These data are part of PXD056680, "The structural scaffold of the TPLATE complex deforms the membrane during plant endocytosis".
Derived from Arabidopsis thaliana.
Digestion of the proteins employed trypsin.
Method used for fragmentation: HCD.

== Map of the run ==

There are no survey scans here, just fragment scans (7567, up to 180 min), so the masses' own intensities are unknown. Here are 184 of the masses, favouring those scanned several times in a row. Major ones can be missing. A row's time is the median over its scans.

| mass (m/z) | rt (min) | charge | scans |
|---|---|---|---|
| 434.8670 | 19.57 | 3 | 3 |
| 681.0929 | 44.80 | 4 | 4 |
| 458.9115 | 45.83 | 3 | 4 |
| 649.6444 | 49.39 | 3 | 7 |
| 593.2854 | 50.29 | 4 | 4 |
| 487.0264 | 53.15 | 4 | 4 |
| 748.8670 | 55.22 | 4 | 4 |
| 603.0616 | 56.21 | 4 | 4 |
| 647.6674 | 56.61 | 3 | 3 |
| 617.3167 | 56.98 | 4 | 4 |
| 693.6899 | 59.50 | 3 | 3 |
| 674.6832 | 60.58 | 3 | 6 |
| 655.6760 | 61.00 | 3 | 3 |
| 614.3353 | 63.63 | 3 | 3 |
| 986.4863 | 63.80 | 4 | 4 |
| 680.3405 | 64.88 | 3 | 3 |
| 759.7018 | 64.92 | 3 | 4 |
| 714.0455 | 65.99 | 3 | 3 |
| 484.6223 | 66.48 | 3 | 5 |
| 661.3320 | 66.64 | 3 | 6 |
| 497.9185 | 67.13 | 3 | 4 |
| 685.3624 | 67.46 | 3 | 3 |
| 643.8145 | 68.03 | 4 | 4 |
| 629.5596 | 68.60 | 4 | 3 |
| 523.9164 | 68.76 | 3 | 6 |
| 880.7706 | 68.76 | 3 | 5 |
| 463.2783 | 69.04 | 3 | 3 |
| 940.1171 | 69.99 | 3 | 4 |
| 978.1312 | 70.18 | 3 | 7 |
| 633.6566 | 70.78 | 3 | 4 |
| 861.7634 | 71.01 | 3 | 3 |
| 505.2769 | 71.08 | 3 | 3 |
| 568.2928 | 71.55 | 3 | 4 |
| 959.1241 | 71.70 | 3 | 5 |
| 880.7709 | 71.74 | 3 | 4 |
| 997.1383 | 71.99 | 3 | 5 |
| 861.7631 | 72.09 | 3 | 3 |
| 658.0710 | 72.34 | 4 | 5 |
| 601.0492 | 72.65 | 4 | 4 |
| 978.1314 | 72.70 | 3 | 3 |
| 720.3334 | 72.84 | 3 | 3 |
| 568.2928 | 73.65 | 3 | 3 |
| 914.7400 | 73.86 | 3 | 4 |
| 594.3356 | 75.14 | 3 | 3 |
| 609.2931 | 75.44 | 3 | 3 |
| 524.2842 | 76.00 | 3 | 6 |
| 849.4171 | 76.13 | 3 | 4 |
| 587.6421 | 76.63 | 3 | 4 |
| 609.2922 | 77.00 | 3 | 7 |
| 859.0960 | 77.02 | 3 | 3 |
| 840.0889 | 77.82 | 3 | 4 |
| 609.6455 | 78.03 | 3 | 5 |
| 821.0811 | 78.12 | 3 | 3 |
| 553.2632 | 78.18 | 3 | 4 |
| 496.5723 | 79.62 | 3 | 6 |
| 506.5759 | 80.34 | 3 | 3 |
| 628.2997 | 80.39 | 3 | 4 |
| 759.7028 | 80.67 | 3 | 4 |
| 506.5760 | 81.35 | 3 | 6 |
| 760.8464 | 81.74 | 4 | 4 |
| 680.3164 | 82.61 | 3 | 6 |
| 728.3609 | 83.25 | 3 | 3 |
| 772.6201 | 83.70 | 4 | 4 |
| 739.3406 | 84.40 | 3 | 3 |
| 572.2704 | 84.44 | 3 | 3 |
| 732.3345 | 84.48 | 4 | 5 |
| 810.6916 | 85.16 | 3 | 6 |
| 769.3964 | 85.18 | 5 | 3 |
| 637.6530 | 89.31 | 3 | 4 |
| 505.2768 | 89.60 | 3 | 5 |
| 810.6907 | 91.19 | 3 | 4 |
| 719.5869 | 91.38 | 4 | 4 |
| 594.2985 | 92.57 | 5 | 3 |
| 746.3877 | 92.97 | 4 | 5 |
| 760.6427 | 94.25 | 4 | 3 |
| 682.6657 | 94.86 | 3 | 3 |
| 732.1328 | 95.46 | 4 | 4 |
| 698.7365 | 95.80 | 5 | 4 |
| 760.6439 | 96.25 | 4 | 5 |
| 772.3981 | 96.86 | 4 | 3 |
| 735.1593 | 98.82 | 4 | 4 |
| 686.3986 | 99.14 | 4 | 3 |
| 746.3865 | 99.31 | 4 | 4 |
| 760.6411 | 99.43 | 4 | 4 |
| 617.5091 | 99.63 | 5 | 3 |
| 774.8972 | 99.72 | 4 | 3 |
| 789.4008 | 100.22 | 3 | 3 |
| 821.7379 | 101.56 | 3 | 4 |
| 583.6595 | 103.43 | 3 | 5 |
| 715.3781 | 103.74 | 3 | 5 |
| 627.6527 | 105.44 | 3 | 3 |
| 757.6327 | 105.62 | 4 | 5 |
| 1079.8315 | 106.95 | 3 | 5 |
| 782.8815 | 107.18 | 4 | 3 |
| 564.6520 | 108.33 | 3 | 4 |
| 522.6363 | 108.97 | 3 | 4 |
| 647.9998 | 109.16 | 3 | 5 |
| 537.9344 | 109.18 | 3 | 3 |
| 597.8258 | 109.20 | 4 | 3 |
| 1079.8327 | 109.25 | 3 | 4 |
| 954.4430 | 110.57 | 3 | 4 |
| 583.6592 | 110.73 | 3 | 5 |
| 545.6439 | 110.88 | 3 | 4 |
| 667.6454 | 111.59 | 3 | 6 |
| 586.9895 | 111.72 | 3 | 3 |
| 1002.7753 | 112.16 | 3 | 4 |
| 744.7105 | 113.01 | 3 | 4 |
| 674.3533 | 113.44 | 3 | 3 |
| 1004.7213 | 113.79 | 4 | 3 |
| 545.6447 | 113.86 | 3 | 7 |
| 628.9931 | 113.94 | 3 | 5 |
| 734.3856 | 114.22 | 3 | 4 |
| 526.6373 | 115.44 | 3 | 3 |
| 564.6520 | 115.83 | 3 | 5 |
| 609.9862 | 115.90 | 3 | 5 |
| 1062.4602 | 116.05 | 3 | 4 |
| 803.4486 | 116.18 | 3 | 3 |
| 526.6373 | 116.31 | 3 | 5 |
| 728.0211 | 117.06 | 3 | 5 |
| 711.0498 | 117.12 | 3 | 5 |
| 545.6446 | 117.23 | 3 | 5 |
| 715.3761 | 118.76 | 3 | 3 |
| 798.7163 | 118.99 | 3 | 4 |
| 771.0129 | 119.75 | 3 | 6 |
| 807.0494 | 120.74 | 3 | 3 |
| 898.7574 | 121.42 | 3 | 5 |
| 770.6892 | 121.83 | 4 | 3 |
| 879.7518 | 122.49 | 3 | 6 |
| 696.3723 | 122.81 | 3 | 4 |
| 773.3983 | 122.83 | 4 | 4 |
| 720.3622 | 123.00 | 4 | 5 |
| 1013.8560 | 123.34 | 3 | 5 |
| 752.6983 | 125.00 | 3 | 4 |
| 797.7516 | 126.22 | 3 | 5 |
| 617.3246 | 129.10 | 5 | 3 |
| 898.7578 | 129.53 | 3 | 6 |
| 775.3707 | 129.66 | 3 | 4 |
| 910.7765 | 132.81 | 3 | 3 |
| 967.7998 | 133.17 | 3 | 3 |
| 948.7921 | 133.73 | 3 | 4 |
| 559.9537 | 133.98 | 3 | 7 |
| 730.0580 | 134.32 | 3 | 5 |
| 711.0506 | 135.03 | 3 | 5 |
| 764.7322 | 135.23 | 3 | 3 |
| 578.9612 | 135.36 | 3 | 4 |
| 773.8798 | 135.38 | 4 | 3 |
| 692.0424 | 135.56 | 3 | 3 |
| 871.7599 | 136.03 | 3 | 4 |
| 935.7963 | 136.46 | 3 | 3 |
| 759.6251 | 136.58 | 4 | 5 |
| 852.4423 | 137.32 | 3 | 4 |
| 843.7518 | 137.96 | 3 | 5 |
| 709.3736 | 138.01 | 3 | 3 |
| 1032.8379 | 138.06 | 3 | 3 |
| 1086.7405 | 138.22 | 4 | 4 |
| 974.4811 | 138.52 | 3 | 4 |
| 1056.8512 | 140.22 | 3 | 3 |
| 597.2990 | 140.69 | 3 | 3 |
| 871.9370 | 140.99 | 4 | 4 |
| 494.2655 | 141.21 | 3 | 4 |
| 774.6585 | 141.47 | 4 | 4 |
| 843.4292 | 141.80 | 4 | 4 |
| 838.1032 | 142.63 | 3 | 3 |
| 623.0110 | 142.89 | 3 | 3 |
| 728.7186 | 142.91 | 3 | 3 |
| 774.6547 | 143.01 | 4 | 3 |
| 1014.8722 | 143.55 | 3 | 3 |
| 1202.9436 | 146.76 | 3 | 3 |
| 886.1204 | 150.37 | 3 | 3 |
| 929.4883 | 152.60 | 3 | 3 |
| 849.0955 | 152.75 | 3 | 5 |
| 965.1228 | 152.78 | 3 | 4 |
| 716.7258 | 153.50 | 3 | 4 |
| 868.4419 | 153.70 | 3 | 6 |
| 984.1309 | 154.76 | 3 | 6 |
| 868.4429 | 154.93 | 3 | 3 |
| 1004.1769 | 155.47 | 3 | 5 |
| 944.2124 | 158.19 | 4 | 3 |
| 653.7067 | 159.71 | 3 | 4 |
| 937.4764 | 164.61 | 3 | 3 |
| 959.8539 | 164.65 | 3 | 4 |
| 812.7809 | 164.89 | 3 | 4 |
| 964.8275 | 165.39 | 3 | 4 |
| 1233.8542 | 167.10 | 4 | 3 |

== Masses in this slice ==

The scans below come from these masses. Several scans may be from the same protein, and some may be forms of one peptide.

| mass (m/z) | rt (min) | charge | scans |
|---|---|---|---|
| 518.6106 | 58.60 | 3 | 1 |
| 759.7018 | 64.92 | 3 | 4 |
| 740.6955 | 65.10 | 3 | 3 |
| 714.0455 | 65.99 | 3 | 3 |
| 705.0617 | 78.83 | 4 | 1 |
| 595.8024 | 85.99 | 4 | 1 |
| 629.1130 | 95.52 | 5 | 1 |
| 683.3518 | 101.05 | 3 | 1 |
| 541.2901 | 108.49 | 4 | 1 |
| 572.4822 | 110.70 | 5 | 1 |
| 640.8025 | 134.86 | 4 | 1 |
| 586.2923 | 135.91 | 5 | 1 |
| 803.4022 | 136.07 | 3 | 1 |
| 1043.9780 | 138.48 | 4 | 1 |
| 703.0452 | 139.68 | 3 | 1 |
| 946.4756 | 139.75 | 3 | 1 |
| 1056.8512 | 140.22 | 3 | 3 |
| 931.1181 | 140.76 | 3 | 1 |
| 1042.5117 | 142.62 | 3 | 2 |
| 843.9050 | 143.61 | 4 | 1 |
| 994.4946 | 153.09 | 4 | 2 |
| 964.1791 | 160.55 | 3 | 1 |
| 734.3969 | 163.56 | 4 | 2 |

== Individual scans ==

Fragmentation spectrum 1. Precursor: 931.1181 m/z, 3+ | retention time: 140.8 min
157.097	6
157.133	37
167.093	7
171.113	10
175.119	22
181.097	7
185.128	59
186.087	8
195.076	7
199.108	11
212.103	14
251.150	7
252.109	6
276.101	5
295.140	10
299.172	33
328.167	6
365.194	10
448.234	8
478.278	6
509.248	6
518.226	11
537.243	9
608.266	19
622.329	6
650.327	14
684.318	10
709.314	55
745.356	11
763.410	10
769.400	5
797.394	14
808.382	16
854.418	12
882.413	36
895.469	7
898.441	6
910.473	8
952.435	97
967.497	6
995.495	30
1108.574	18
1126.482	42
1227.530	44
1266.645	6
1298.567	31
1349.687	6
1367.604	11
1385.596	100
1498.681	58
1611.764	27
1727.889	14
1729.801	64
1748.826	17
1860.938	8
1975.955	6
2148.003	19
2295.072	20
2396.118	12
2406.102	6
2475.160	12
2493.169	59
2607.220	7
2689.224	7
Explained peaks: no ion series assigned
Peptide: no reliable match

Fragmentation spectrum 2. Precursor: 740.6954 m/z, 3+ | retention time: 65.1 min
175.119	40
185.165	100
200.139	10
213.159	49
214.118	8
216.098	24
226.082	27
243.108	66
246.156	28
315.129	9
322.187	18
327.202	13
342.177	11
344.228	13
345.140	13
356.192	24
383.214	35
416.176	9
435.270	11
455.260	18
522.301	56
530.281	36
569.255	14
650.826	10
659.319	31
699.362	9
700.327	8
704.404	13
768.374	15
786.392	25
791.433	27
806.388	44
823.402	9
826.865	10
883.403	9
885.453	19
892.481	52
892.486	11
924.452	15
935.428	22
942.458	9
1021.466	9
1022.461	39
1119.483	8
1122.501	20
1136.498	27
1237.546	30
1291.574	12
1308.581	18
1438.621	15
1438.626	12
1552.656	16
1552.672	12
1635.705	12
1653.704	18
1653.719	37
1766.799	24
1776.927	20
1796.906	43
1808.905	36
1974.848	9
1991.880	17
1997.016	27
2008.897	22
Explained peaks:
175.119	y1 +R
246.156	y2 +A
383.214	y3 +H
530.281	y4 +F
659.319	y5 +E
806.388	y6 +F
935.428	y7 +E
1022.461	y8 +S
1136.498	y9 +N
1237.546	y10 +T
1308.581	y11 +A
826.865	y14^2+ +TNE
883.403	y15^2+ +L
213.159	b2 +IV
327.202	b3 +N
455.260	b4 +Q
1119.483	y9-NH3
1291.574	y11-NH3
1635.705	y14-NH3
185.165	a2
214.118	internal VN
216.098	internal TN
243.108	internal NQ
315.129	internal NEA
342.177	internal VNQ
345.140	internal TNE
356.192	internal NQL
416.176	internal TNEA
Peptide: IVNQLTNEATNSEFEFHAR (0.99)

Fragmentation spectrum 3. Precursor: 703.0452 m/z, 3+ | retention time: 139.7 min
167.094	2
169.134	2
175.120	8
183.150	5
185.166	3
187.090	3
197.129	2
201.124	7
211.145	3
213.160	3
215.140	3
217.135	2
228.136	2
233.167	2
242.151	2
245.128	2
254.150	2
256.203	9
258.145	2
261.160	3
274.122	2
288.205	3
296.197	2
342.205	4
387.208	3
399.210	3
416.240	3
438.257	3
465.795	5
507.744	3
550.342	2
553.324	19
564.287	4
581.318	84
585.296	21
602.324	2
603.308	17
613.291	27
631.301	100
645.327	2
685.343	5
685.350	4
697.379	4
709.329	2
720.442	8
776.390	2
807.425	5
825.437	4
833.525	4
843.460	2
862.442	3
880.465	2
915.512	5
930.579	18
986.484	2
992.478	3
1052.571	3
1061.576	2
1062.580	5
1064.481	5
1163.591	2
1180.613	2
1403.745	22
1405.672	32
Explained peaks:
175.120	y1 +R
288.205	y2 +I
550.342	y4 +YV
720.442	y6 +GL
833.525	y7 +L
930.579	y8 +P
465.795	y8^2+
213.160	b2 +VI
1064.481	b9
185.166	a2
697.379	precursor-NH3^3+
Peptide: VIVGEQYC[+57.0215]DIPLGLYVIR (0.90)

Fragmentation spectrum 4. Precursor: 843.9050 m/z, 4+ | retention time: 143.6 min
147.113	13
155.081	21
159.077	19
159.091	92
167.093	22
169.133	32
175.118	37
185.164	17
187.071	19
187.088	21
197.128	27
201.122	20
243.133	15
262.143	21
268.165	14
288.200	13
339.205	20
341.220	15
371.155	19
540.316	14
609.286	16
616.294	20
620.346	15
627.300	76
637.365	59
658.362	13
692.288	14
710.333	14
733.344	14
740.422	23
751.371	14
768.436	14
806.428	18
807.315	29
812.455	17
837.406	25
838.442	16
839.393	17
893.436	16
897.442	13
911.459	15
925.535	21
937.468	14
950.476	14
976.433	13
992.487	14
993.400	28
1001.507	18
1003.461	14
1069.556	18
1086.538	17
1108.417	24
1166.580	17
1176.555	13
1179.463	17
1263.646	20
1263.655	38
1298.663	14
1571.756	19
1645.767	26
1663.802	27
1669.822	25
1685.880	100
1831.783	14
Explained peaks:
147.113	y1 +K
262.143	y2 +D
692.288	y5 +EDW
807.315	y6 +D
993.400	y7 +W
1108.417	y8 +D
1179.463	y9 +A
1831.783	y16
812.455	b8
925.535	b9 +L
839.393	precursor-NH3^4+
268.165	internal PGI
159.091	Imm-W
Peptide: GKPTSLVELPFGWQPGIQEGAADWDEDWDK picked at isotope +1 (0.90)

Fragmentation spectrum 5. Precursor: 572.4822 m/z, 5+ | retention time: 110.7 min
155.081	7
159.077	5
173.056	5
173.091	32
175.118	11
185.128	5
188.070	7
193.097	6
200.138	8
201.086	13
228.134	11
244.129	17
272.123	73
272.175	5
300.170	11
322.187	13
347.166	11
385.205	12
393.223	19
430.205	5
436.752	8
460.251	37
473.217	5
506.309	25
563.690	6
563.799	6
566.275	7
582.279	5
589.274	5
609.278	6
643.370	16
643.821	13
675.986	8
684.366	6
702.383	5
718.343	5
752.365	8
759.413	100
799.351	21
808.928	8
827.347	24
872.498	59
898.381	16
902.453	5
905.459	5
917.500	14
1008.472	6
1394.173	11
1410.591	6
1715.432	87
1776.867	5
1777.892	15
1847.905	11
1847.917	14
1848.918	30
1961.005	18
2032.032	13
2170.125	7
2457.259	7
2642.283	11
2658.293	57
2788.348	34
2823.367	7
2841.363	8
Explained peaks:
175.118	y1 +R
393.223	y3 +FA
506.309	y4 +L
643.370	y5 +H
322.187	y5^2+
902.453	y7 +C[+57.0215]V
808.928	y13^2+
1776.867	y14 +C[+57.0215]
1847.917	y15 +A
1961.005	y16 +L
2032.032	y17 +A
2658.293	y22
1394.173	y23^2+ +E
201.086	b2 +AE
827.347	b7
898.381	b8 +A
173.091	a2
799.351	a7
1848.918	y15 isotope
Peptide: AESDRMHALAC[+57.0215]IC[+57.0215]RTALC[+57.0215]VHLFAR (0.99)

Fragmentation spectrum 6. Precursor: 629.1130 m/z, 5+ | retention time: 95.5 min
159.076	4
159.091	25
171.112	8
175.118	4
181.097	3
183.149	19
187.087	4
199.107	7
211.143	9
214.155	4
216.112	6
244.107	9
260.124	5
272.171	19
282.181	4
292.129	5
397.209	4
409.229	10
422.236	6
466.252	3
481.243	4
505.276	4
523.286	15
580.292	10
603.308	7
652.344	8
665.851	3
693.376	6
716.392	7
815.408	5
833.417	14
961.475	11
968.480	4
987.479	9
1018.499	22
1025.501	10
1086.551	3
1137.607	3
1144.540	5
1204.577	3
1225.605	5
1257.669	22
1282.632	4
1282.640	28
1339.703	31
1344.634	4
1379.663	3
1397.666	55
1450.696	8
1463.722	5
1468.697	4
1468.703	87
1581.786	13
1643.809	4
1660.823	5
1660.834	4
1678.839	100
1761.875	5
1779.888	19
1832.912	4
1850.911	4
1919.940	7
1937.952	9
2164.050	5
Explained peaks:
175.118	y1 +R
181.097	y3^2+ +GE
603.308	y5 +EL
716.392	y6 +L
968.480	y8 +HD
1660.834	y15
833.417	b16^2+
1937.952	b19 +ASN
1643.809	y15-NH3
1919.940	b19-H2O
1204.577	b23-H2O^2+
159.091	Imm-W
Peptide: SM[+15.9949]SFKAN[+0.9840]AAIWGSLLAASNVHHDLELGER (0.50)

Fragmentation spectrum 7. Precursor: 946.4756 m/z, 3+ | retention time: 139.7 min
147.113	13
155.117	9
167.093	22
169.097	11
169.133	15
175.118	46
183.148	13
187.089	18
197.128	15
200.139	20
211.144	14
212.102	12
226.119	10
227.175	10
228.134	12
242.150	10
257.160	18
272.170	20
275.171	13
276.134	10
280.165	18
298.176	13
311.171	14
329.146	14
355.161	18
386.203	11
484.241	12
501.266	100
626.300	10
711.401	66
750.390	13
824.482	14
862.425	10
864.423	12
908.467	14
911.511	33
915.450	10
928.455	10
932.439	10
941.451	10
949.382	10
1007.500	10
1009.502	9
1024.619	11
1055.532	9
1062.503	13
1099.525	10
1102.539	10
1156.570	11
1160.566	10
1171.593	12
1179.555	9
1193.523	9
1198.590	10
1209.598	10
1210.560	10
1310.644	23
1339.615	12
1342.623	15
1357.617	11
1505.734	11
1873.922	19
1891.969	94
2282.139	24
Explained peaks:
175.118	y1 +R
750.390	y11^2+
915.450	y14^2+ +DTN
2282.139	y18
1198.590	y19^2+ +N
329.146	b3 +VND
Peptide: VNDLNPEILDTNPELFFH[+57.0215]LQQQR (0.30); alternatively VNDLNPEILDTNPE[+57.0215]LFFHLQQQR (0.05)
Positional isomers that this scan does not fully resolve.

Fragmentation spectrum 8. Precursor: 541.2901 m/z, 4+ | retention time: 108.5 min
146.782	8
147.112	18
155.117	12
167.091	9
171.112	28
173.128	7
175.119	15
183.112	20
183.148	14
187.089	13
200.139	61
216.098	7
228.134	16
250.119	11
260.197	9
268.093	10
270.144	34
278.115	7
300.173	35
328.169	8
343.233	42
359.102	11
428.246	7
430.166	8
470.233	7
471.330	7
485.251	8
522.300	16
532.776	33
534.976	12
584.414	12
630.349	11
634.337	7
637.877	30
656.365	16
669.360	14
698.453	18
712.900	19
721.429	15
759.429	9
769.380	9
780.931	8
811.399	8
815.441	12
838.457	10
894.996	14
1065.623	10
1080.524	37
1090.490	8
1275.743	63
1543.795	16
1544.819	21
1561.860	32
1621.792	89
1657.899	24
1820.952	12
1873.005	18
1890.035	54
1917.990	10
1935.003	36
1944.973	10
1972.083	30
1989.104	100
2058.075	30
Explained peaks:
147.112	y1 +K
343.233	y3 +PV
471.330	y4 +K
584.414	y5 +L
698.453	y6 +N
1544.819	y12
1657.899	y13 +L
1820.952	y14 +Y
1935.003	y15 +N
228.134	b2 +NL
1917.990	y15-NH3
200.139	a2
Peptide: NLNYLH[+57.0215]LDYNFNLKPVK (0.55); alternatively NLNYLHLD[+57.0215]YNFNLKPVK (0.10)
Positional isomers that this scan does not fully resolve.

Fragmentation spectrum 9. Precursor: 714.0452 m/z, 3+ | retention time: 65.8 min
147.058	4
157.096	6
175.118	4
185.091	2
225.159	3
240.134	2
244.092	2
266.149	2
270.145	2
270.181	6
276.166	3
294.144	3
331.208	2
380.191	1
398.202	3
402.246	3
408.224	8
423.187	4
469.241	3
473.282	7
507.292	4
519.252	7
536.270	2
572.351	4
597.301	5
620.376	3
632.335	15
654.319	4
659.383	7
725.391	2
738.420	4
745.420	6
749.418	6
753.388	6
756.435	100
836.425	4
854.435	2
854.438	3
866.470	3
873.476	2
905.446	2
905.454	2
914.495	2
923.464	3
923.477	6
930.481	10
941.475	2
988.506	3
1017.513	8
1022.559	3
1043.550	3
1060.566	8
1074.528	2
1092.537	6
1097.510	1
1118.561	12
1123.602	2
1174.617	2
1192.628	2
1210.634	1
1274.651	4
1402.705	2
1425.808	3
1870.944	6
Explained peaks: no ion series assigned
Peptide: no confident match

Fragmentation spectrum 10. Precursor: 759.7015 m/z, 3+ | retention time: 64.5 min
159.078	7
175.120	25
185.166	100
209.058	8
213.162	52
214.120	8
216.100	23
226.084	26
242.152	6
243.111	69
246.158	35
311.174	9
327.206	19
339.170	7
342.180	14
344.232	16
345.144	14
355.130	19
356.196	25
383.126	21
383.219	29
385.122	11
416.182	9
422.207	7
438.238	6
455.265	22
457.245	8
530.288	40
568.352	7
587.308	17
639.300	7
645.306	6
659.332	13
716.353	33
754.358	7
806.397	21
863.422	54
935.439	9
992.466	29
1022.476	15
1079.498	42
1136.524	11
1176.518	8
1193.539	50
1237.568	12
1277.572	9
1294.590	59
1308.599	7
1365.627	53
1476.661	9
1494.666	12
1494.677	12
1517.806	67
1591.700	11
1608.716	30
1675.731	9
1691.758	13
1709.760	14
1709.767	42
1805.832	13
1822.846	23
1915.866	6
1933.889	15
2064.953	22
Relative to scan 2, this peptide measures about 57.02 Da heavier. The peaks in common include scan 2's b2, b3, b4, y1, y2, y3 and y4. Shifted by that mass: that scan's y5 to 716.353, y6 to 863.422, y7 to 992.466, y8 to 1079.498, y9 to 1193.539.
Explained peaks:
175.120	y1 +R
246.158	y2 +A
383.219	y3 +H
530.288	y4 +F
716.353	y5 +E[+57.0215]
863.422	y6 +F
992.466	y7 +E
1079.498	y8 +S
1193.539	y9 +N
1294.590	y10 +T
1365.627	y11 +A
1494.666	y12 +E
1608.716	y13 +N
1709.760	y14 +T
1822.846	y15 +L
2064.953	y17 +NQ
213.162	b2 +IV
327.206	b3 +N
455.265	b4 +Q
568.352	b5 +L
1176.518	y9-NH3
1277.572	y10-NH3
1476.661	y12-H2O
1591.700	y13-NH3
1691.758	y14-H2O
1805.832	y15-NH3
1933.889	y16-NH3
438.238	b4-NH3
185.166	a2
214.120	internal VN
216.100	internal TN
242.152	internal QL
243.111	internal NQ
342.180	internal VNQ
345.144	internal TNE
356.196	internal NQL
416.182	internal TNEA
457.245	internal NQLT
Peptide: IVNQLTNEATNSEFE[+57.0215]FHAR (0.50); alternatively IVNQLTNEATNSE[+57.0215]FEFHAR (0.20)
Positional isomers that this scan does not fully resolve.

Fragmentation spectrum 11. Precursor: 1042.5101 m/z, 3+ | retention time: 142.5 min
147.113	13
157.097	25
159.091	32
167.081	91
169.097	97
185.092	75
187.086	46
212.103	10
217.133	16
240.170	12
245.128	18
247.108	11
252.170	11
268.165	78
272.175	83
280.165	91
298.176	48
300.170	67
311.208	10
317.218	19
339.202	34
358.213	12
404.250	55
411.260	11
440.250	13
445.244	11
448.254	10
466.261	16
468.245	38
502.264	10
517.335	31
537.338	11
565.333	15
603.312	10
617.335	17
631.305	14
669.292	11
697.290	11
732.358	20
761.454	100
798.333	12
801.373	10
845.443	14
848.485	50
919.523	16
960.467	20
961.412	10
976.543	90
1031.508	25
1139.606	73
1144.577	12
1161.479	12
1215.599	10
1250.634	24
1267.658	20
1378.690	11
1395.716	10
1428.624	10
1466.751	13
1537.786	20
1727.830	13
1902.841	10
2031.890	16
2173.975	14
Explained peaks:
617.335	y7
732.358	y8 +D
845.443	y9 +I
960.467	y10 +D
1031.508	y11 +A
1144.577	y12 +L
1727.830	y17
358.213	y3-NH3
300.170	y7-H2O^2+
801.373	b8-H2O
159.091	Imm-W
Peptide: ILSDTGMTPGGGIPTPNWDALADIDAGGGVTR (0.60)

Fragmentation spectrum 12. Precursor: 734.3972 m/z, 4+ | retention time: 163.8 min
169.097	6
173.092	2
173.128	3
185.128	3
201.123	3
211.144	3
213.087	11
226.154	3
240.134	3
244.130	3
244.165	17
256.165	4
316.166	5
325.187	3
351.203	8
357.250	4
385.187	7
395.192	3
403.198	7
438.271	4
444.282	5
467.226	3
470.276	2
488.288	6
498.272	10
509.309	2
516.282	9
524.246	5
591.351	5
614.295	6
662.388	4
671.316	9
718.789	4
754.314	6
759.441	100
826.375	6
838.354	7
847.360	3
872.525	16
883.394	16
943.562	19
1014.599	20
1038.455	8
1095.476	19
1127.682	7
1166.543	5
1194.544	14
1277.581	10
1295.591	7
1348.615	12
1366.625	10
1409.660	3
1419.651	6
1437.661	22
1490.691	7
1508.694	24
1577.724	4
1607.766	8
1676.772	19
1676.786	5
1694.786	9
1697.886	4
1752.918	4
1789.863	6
Explained peaks:
244.165	y2 +PK
357.250	y3 +L
444.282	y4 +S
591.351	y5 +F
662.388	y6 +A
759.441	y7 +P
872.525	y8 +L
943.562	y9 +A
1014.599	y10 +A
1127.682	y11 +L
524.246	b4
671.316	b5 +F
883.394	b7 +PD
1095.476	b9 +PD
1194.544	b10 +V
1295.591	b11 +T
1366.625	b12 +A
1437.661	b13 +A
1508.694	b14 +A
1607.766	b15 +V
226.154	y2-H2O
1277.581	b11-H2O
1348.615	b12-H2O
1419.651	b13-H2O
1490.691	b14-H2O
1676.786	b16-H2O
1789.863	b17-H2O
1166.543	a10
169.097	internal PA
173.092	internal TA
173.128	internal VT-CO
185.128	internal LA
201.123	internal VT
211.144	internal LP
213.087	internal PD
244.130	internal TAA
256.165	internal LAA
316.166	internal PAF
403.198	internal PAFS
516.282	internal PAFSL
Peptide: TDLH[+57.0215]FPDPDVTAAAVSILAALPAFSLPK (0.55); alternatively TD[+57.0215]LHFPDPDVTAAAVSILAALPAFSLPK (0.10)
Positional isomers that this scan does not fully resolve.

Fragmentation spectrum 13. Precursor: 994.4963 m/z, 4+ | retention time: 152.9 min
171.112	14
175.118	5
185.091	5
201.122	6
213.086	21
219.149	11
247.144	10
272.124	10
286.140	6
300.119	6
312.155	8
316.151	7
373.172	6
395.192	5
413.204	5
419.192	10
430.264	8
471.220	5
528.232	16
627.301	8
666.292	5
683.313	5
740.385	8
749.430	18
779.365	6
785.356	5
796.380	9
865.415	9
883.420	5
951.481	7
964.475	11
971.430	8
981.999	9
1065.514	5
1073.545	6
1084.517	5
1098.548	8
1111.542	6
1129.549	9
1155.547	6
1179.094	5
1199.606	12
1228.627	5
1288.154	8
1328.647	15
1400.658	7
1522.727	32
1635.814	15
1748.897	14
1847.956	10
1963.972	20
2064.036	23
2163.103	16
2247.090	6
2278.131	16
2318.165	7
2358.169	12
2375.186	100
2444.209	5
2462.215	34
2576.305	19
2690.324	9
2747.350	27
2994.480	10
Explained peaks:
430.264	y4
749.430	y6 +RY
951.481	y8 +SD
1098.548	y9 +F
1199.606	y10 +T
1328.647	y11 +E
1522.727	y12 +H[+57.0215]
1635.814	y13 +L
1748.897	y14 +L
1847.956	y15 +V
981.999	y16^2+ +D
2064.036	y17 +T
2163.103	y18 +V
2278.131	y19 +D
2375.186	y20 +P
2462.215	y21 +S
1288.154	y22^2+ +L
2690.324	y23 +D
2747.350	y24 +G
171.112	b2 +AV
471.220	b5 +ENG
796.380	b8 +PDL
883.420	b9 +S
1129.549	b11 +VF
1228.627	b12 +V
1400.658	b14 +GD
1073.545	y18-NH3^2+
2358.169	y20-NH3
1179.094	y20-H2O^2+
2444.209	y21-H2O
964.475	b10-H2O
1111.542	b11-H2O
185.091	internal SP
201.122	internal LS
213.086	internal PD
219.149	internal VF-CO
247.144	internal VF
272.124	internal VGD
286.140	internal GDL
300.119	internal SPD
312.155	internal PDV
316.151	internal DLS
373.172	internal GDLS
413.204	internal PDLS
419.192	internal FVGD
528.232	internal PDVTD
627.301	internal PDVTDV
Peptide: AVENGPDLSVFVGDLSPDVTDVLLH[+57.0215]ETFSDRYPSVK (0.90)

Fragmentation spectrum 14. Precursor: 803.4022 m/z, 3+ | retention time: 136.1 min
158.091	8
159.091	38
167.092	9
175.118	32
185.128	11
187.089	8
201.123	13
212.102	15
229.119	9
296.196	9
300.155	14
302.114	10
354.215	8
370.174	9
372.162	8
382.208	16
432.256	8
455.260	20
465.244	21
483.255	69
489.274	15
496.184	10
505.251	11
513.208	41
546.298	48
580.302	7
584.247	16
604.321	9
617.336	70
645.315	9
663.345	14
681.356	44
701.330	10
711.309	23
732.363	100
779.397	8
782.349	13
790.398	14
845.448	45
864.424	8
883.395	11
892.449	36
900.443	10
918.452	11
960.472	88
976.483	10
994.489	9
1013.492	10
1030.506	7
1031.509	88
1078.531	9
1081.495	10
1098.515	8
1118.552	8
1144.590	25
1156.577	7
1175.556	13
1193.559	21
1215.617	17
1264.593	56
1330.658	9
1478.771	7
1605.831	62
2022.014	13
Explained peaks:
175.118	y1 +R
432.256	y4 +GVT
489.274	y5 +G
546.298	y6 +G
617.336	y7 +A
732.363	y8 +D
845.448	y9 +I
960.472	y10 +D
1031.509	y11 +A
1144.590	y12 +L
1330.658	y14 +DA
864.424	y17^2+ +PNW
370.174	b5
483.255	b6 +I
580.302	b7 +P
681.356	b8 +T
892.449	b10 +PN
1078.531	b11 +W
1193.559	b12 +D
1264.593	b13 +A
158.091	y1-NH3
1013.492	y11-H2O
465.244	b6-H2O
663.345	b8-H2O
1175.556	b12-H2O
455.260	a6
185.128	internal AL
201.123	internal VT
212.102	internal PN
229.119	internal DI
300.155	internal DAL
302.114	internal WD
382.208	internal PGGGI
513.208	internal PNWD
584.247	internal PNWDA
711.309	internal PTPNWD
159.091	Imm-W
Peptide: TPGGGIPTPNWDALADIDAGGGVTR (0.95)

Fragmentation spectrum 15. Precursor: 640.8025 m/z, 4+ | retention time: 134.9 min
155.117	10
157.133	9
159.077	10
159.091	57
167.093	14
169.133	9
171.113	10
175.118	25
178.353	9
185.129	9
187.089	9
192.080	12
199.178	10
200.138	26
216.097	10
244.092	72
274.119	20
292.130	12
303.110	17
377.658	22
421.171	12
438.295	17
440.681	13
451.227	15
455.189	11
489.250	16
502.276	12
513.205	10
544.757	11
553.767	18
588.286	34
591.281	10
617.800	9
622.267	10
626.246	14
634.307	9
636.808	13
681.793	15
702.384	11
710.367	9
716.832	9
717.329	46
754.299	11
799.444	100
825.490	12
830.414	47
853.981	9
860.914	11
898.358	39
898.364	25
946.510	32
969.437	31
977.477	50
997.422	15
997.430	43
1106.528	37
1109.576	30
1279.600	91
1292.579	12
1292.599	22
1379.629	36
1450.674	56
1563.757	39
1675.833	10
Explained peaks:
175.118	y1 +R
451.227	y3 +FE
588.286	y4 +H
717.329	y5 +E
830.414	y6 +L
977.477	y7 +F
489.250	y7^2+
1106.528	y8 +E
553.767	y8^2+
1292.599	y9 +W
1379.629	y10 +S
1450.674	y11 +A
1563.757	y12 +I
303.110	b2 +[+43.0058]-MQ
626.246	b4 +WH
754.299	b5 +Q
377.658	b5^2+
421.171	b6^2+ +S
898.364	b7 +G
997.430	b8 +V
591.281	b10^2+ +IA
544.757	y8-H2O^2+
716.832	y11-H2O^2+
440.681	b7-H2O^2+
969.437	a8
157.133	internal IA-CO
159.077	internal AS
185.129	internal IA
216.097	internal QS
274.119	internal SW
159.091	Imm-W
Peptide: [+43.0058]-MQWHQSGVIASWEFLEHFER (0.70)

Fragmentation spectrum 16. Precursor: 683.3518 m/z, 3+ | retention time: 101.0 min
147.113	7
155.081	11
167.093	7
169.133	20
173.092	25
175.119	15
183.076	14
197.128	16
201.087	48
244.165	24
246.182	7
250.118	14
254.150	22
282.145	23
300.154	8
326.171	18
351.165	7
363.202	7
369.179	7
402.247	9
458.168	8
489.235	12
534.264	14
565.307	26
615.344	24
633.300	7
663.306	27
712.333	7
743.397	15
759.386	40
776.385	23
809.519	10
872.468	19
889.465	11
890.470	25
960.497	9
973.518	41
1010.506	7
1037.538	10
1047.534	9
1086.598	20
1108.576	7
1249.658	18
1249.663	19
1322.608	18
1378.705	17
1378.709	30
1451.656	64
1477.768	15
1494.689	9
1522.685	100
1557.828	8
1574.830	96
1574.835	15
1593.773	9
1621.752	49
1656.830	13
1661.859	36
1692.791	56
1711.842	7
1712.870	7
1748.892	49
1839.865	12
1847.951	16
Explained peaks:
175.119	y1 +R
402.247	y3 +QV
565.307	y4 +Y
759.386	y5 +H[+57.0215]
872.468	y6 +L
973.518	y7 +T
1086.598	y8 +L
1249.663	y9 +Y
1378.709	y10 +E
1477.768	y11 +V
1574.830	y12 +P
1661.859	y13 +S
1748.892	y14 +S
1847.951	y15 +V
201.087	b2 +EA
300.154	b3 +V
183.076	b2-H2O
282.145	b3-H2O
369.179	b4-H2O
173.092	a2
169.133	internal PV-CO
197.128	internal PV
326.171	internal PVE
489.235	internal PVEY
Peptide: EAVSSPVEYLTLH[+57.0215]YQVR (0.90)

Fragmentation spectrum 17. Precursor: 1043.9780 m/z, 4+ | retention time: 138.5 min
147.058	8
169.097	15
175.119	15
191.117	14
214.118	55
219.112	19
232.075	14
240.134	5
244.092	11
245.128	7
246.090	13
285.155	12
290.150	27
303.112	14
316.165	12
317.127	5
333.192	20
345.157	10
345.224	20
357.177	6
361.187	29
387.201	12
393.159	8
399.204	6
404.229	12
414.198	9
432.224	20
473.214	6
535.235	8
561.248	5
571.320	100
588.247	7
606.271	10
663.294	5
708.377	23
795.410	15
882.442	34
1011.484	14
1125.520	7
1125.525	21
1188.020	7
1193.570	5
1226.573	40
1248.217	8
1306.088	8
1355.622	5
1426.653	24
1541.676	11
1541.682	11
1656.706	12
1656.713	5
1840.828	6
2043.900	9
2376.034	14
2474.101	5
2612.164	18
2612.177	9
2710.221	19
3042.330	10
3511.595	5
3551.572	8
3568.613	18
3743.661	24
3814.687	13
Explained peaks: no ion series assigned
Peptide: no confident match

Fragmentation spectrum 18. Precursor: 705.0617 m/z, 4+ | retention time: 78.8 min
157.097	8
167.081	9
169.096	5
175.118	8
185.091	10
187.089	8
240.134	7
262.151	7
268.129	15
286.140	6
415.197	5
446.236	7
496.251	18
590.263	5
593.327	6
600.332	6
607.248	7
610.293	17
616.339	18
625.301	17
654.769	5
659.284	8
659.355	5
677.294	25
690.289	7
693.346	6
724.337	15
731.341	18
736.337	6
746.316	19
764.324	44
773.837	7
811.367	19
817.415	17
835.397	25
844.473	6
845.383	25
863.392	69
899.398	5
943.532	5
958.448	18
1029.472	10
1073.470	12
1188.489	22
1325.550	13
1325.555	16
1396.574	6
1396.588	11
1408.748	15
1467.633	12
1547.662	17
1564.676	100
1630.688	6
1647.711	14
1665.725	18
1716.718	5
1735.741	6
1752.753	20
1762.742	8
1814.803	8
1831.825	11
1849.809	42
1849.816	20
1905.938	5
Explained peaks:
175.118	y1 +R
262.151	y2 +S
496.251	y4 +SF
610.293	y5 +N
724.337	y6 +N
811.367	y7 +S
1073.470	y9 +DF
1188.489	y10 +D
1325.550	y11 +H
1396.588	y12 +A
1467.633	y13 +A
1564.676	y14 +P
1665.725	y15 +T
1752.753	y16 +S
1849.809	y17 +P
185.091	b2 +SP
654.769	y11-NH3^2+
690.289	y12-NH3^2+
1547.662	y14-NH3
773.837	y14-H2O^2+
1647.711	y15-H2O
1735.741	y16-NH3
167.081	b2-H2O
157.097	a2
169.096	internal PA
240.134	internal PAA
268.129	internal PST-H2O
286.140	internal PST
607.248	internal PAAHDD
Peptide: SPFMFD[+57.0215]SVPSTPAAHDDFSNNSFSR (0.35); alternatively SPFM[+57.0215]FDSVPSTPAAHDDFSNNSFSR (0.15); alternatively [+57.0215]-SPFMFDSVPSTPAAHDDFSNNSFSR (0.10)
Positional isomers that this scan does not fully resolve.

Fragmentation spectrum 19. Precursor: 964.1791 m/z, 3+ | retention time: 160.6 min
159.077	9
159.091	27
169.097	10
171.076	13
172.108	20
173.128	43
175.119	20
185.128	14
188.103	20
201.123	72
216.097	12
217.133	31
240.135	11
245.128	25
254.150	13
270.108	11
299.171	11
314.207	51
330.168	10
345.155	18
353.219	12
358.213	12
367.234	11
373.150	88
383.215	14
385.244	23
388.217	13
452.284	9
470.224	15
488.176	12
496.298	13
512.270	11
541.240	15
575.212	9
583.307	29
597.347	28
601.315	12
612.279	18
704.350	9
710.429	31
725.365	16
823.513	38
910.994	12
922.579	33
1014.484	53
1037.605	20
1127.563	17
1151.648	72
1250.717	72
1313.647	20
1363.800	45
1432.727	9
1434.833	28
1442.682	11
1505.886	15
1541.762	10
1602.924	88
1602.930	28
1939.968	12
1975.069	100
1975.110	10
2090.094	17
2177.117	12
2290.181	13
Explained peaks:
175.119	y1 +R
383.215	y3 +HA
496.298	y4 +L
597.347	y5 +T
710.429	y6 +L
823.513	y7 +L
922.579	y8 +V
1037.605	y9 +D
1151.648	y10 +N
1250.717	y11 +V
1363.800	y12 +L
1434.833	y13 +A
1505.886	y14 +A
1602.930	y15 +P
910.994	y16^2+ +W[+31.9898]
1975.069	y18 +PG
2090.094	y19 +D
2177.117	y20 +S
201.123	b2 +SI
314.207	b3 +I
385.244	b4 +A
601.315	b6 +SE
367.234	b4-H2O
583.307	b6-H2O
173.128	a2
159.077	internal AS
169.097	internal PA
185.128	internal IA
240.135	internal PAA
270.108	internal DPG
353.219	internal PAAL
373.150	internal PGW[+31.9898]
452.284	internal PAALV
488.176	internal DPGW[+31.9898]
541.240	internal PGW[+31.9898]PA
612.279	internal PGW[+31.9898]PAA
159.091	Imm-W
Peptide: SIIASELSDPGW[+31.9898]PAALVNDVLLTLHAR (0.90)

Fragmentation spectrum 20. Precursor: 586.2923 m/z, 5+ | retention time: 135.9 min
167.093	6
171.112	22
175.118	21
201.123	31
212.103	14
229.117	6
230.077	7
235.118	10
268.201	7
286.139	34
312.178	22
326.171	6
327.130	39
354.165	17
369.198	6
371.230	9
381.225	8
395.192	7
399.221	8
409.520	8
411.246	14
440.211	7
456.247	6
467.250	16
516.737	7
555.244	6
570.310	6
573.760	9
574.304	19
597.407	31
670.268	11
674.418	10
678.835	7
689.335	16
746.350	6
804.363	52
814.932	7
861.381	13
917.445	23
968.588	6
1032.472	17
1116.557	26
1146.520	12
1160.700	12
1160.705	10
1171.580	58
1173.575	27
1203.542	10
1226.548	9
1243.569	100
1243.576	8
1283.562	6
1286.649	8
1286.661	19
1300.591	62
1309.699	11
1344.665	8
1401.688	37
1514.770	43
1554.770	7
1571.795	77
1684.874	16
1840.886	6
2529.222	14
Explained peaks:
175.118	y1 +R
312.178	y2 +H
411.246	y3 +V
574.304	y4 +Y
689.335	y5 +D
804.363	y6 +D
917.445	y7 +I
1032.472	y8 +D
516.737	y8^2+
1146.520	y9 +N
573.760	y9^2+
1243.569	y10 +P
678.835	y11^2+ +L
2529.222	y21
171.112	b2 +GL
286.139	b3 +D
399.221	b4 +I
1309.699	b12
1571.795	b14 +FD
1684.874	b15 +L
1226.548	y10-NH3
1554.770	b14-NH3
371.230	a4
201.123	internal LD-CO
212.103	internal PN
229.117	internal LD
230.077	internal ND
235.118	internal PH
326.171	internal DIP
327.130	internal PND
440.211	internal DLPN
555.244	internal PNDID
670.268	internal PNDIDD
Peptide: GLDIPHVAH[+57.0215]VVNFDLPNDIDDYVHR (0.35); alternatively GLDIPH[+57.0215]VAHVVNFDLPNDIDDYVHR (0.35)
Positional isomers that this scan does not fully resolve.

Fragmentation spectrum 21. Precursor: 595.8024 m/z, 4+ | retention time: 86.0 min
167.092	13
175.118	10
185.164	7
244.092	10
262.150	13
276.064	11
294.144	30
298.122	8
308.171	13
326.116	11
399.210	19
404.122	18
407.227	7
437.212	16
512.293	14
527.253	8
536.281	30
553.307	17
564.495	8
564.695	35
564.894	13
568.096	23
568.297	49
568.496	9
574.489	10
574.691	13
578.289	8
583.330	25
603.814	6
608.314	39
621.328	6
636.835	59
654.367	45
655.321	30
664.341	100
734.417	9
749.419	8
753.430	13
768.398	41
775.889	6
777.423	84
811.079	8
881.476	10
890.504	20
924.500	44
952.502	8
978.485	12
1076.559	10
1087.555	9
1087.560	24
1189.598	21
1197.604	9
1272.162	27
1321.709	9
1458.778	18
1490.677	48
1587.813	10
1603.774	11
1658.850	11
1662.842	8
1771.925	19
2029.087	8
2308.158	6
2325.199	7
Explained peaks:
175.118	y1 +R
262.150	y2 +S
399.210	y3 +H
512.293	y4 +L
583.330	y5 +A
654.367	y6 +A
753.430	y7 +V
924.500	y9 +GN
1087.560	y10 +Y
608.314	y11^2+ +Q
1490.677	y13 +C[+57.0215]D
1603.774	y14 +L
308.171	b2 +H[+57.0215]L
437.212	b3 +E
536.281	b4 +V
664.341	b5 +Q
777.423	b6 +L
890.504	b7 +L
1197.604	y11-H2O
167.092	a1
244.092	internal DQ
276.064	internal C[+57.0215]D
404.122	internal C[+57.0215]DQ
Peptide: H[+57.0215]LEVQLLC[+57.0215]DQYGNVAALHSR (0.65); alternatively [+57.0215]-HLEVQLLC[+57.0215]DQYGNVAALHSR (0.10)
Positional isomers that this scan does not fully resolve.

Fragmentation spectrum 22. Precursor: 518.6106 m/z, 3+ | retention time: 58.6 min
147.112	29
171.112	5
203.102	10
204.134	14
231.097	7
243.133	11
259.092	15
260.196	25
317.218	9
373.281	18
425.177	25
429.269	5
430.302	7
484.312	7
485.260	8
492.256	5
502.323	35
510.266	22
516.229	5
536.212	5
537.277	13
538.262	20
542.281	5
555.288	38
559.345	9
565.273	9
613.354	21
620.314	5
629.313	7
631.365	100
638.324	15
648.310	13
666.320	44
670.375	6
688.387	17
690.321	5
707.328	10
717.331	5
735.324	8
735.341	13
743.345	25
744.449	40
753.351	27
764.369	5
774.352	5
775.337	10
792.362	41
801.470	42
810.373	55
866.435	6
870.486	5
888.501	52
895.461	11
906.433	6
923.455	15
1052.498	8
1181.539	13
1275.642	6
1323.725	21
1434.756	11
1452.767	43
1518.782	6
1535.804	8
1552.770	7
Explained peaks:
147.112	y1 +K
260.196	y2 +I
373.281	y3 +L
502.323	y4 +E
631.365	y5 +E
744.449	y6 +L
801.470	y7 +G
888.501	y8 +S
1323.725	y11 +H[+57.0215]IQ
1452.767	y12 +E
231.097	b2 +TE
425.177	b3 +H[+57.0215]
538.262	b4 +I
666.320	b5 +Q
753.351	b6 +S
810.373	b7 +G
923.455	b8 +L
1052.498	b9 +E
1181.539	b10 +E
484.312	y4-H2O
613.354	y5-H2O
870.486	y8-H2O
1434.756	y12-H2O
648.310	b5-H2O
735.341	b6-H2O
792.362	b7-H2O
906.433	b8-NH3
203.102	a2
510.266	a4
638.324	a5
895.461	a8
171.112	internal GL
243.133	internal LE
259.092	internal EE
485.260	internal LEEL
565.273	internal EH[+57.0215]IQ
Peptide: TEH[+57.0215]IQSGLEELIK (0.85)

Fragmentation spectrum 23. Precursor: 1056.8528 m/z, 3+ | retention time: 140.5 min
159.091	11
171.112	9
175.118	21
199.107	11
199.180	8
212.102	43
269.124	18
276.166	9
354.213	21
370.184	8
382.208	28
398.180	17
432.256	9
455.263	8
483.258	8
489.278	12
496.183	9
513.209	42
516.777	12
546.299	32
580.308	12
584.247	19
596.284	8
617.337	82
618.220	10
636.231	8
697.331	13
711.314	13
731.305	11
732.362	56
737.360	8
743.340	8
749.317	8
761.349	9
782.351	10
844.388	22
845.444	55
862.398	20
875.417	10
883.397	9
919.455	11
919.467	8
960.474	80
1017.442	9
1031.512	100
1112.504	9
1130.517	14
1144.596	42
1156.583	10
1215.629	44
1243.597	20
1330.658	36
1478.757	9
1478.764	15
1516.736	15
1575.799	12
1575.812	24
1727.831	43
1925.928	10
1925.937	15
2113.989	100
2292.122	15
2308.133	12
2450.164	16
Explained peaks:
175.118	y1 +R
276.166	y2 +T
432.256	y4 +GV
489.278	y5 +G
546.299	y6 +G
617.337	y7 +A
732.362	y8 +D
845.444	y9 +I
960.474	y10 +D
1031.512	y11 +A
1144.596	y12 +L
1215.629	y13 +A
1330.658	y14 +D
1516.736	y15 +W
1727.831	y17 +PN
1925.937	y19 +PT
761.349	b7
862.398	b8 +T
1130.517	b12
1243.597	b13 +I
743.340	b7-H2O
844.388	b8-H2O
1112.504	b12-H2O
171.112	internal GI
199.107	internal TP
212.102	internal PN
269.124	internal PGGG
382.208	internal PGGGI
398.180	internal PNW
513.209	internal PNWD
584.247	internal PNWDA
596.284	internal PTPNW
697.331	internal PNWDAL
711.314	internal PTPNWD
159.091	Imm-W
Peptide: [+43.0058]-ILSDTGMTPGGGIPTPNWDALADIDAGGGVTR (0.35)

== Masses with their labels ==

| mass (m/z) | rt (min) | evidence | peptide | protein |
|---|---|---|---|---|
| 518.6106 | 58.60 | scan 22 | TEH[+57.0215]IQSGLEELIK | Calcium-binding EF hand family protein (A0A654ECX6) |
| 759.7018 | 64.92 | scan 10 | IVNQLTNEATNSEFE[+57.0215]FHAR (uncertain) | TASH3, if the peptide is right |
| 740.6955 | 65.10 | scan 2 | IVNQLTNEATNSEFEFHAR | TASH3 |
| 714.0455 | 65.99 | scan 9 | not assigned | - |
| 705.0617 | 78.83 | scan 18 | SPFMFD[+57.0215]SVPSTPAAHDDFSNNSFSR (only a guess) | Calcium-binding EF hand family protein (A0A654ECX6), if the peptide is right |
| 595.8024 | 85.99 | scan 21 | H[+57.0215]LEVQLLC[+57.0215]DQYGNVAALHSR (uncertain) | a variant or close relative of ACC2, if the peptide is right |
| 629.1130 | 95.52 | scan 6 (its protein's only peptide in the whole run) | SM[+15.9949]SFKAN[+0.9840]AAIWGSLLAASNVHHDLELGER (only a guess) | hypothetical protein (A0A5S9YEJ1), if the peptide is right (rests on one peptide) |
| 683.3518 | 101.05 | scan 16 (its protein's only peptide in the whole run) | EAVSSPVEYLTLH[+57.0215]YQVR | UPF1 (rests on one peptide) |
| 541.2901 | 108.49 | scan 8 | NLNYLH[+57.0215]LDYNFNLKPVK (uncertain) | PRP8A (or a close relative), if the peptide is right |
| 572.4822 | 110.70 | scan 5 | AESDRMHALAC[+57.0215]IC[+57.0215]RTALC[+57.0215]VHLFAR | TPLATE |
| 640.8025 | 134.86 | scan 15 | [+43.0058]-MQWHQSGVIASWEFLEHFER (uncertain) | ACC2, if the peptide is right |
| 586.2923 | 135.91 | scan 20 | GLDIPHVAH[+57.0215]VVNFDLPNDIDDYVHR (only a guess) | RH37 (or a close relative), if the peptide is right |
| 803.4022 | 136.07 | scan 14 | TPGGGIPTPNWDALADIDAGGGVTR | TASH3 |
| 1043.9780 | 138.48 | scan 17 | not assigned | - |
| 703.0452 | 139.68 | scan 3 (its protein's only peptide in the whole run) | VIVGEQYC[+57.0215]DIPLGLYVIR | LSM1B (rests on one peptide) |
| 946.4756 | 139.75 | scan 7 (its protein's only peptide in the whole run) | VNDLNPEILDTNPELFFH[+57.0215]LQQQR (only a guess) | GID8, if the peptide is right (rests on one peptide) |
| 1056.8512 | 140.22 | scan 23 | [+43.0058]-ILSDTGMTPGGGIPTPNWDALADIDAGGGVTR (only a guess) | TASH3, if the peptide is right |
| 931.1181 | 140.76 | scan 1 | not assigned | - |
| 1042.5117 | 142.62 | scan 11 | ILSDTGMTPGGGIPTPNWDALADIDAGGGVTR (uncertain) | TASH3, if the peptide is right |
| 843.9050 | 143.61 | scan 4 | GKPTSLVELPFGWQPGIQEGAADWDEDWDK picked at isotope +1 | Calcium-binding EF hand family protein (A0A654ECX6) |
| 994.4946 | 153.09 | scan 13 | AVENGPDLSVFVGDLSPDVTDVLLH[+57.0215]ETFSDRYPSVK | RBP47B |
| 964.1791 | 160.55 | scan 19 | SIIASELSDPGW[+31.9898]PAALVNDVLLTLHAR | TASH3 |
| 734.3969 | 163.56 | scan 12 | TDLH[+57.0215]FPDPDVTAAAVSILAALPAFSLPK (uncertain) | TPLATE, if the peptide is right |

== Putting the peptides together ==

- Scans 2, 14 and 19: 3 peptides of SH3 domain-containing protein (TASH3, F4IL68). These scans cover residues 178-202, 209-227 and 599-625 of its 1198 residues. Scans 10, 11 and 23 may belong here too.
- Scans 4 and 22: 2 peptides of Calcium-binding EF hand family protein (AN1_LOCUS2300, A0A654ECX6). These scans cover residues 746-758 and 771-800 of its 1248 residues. Scan 18 may belong here too.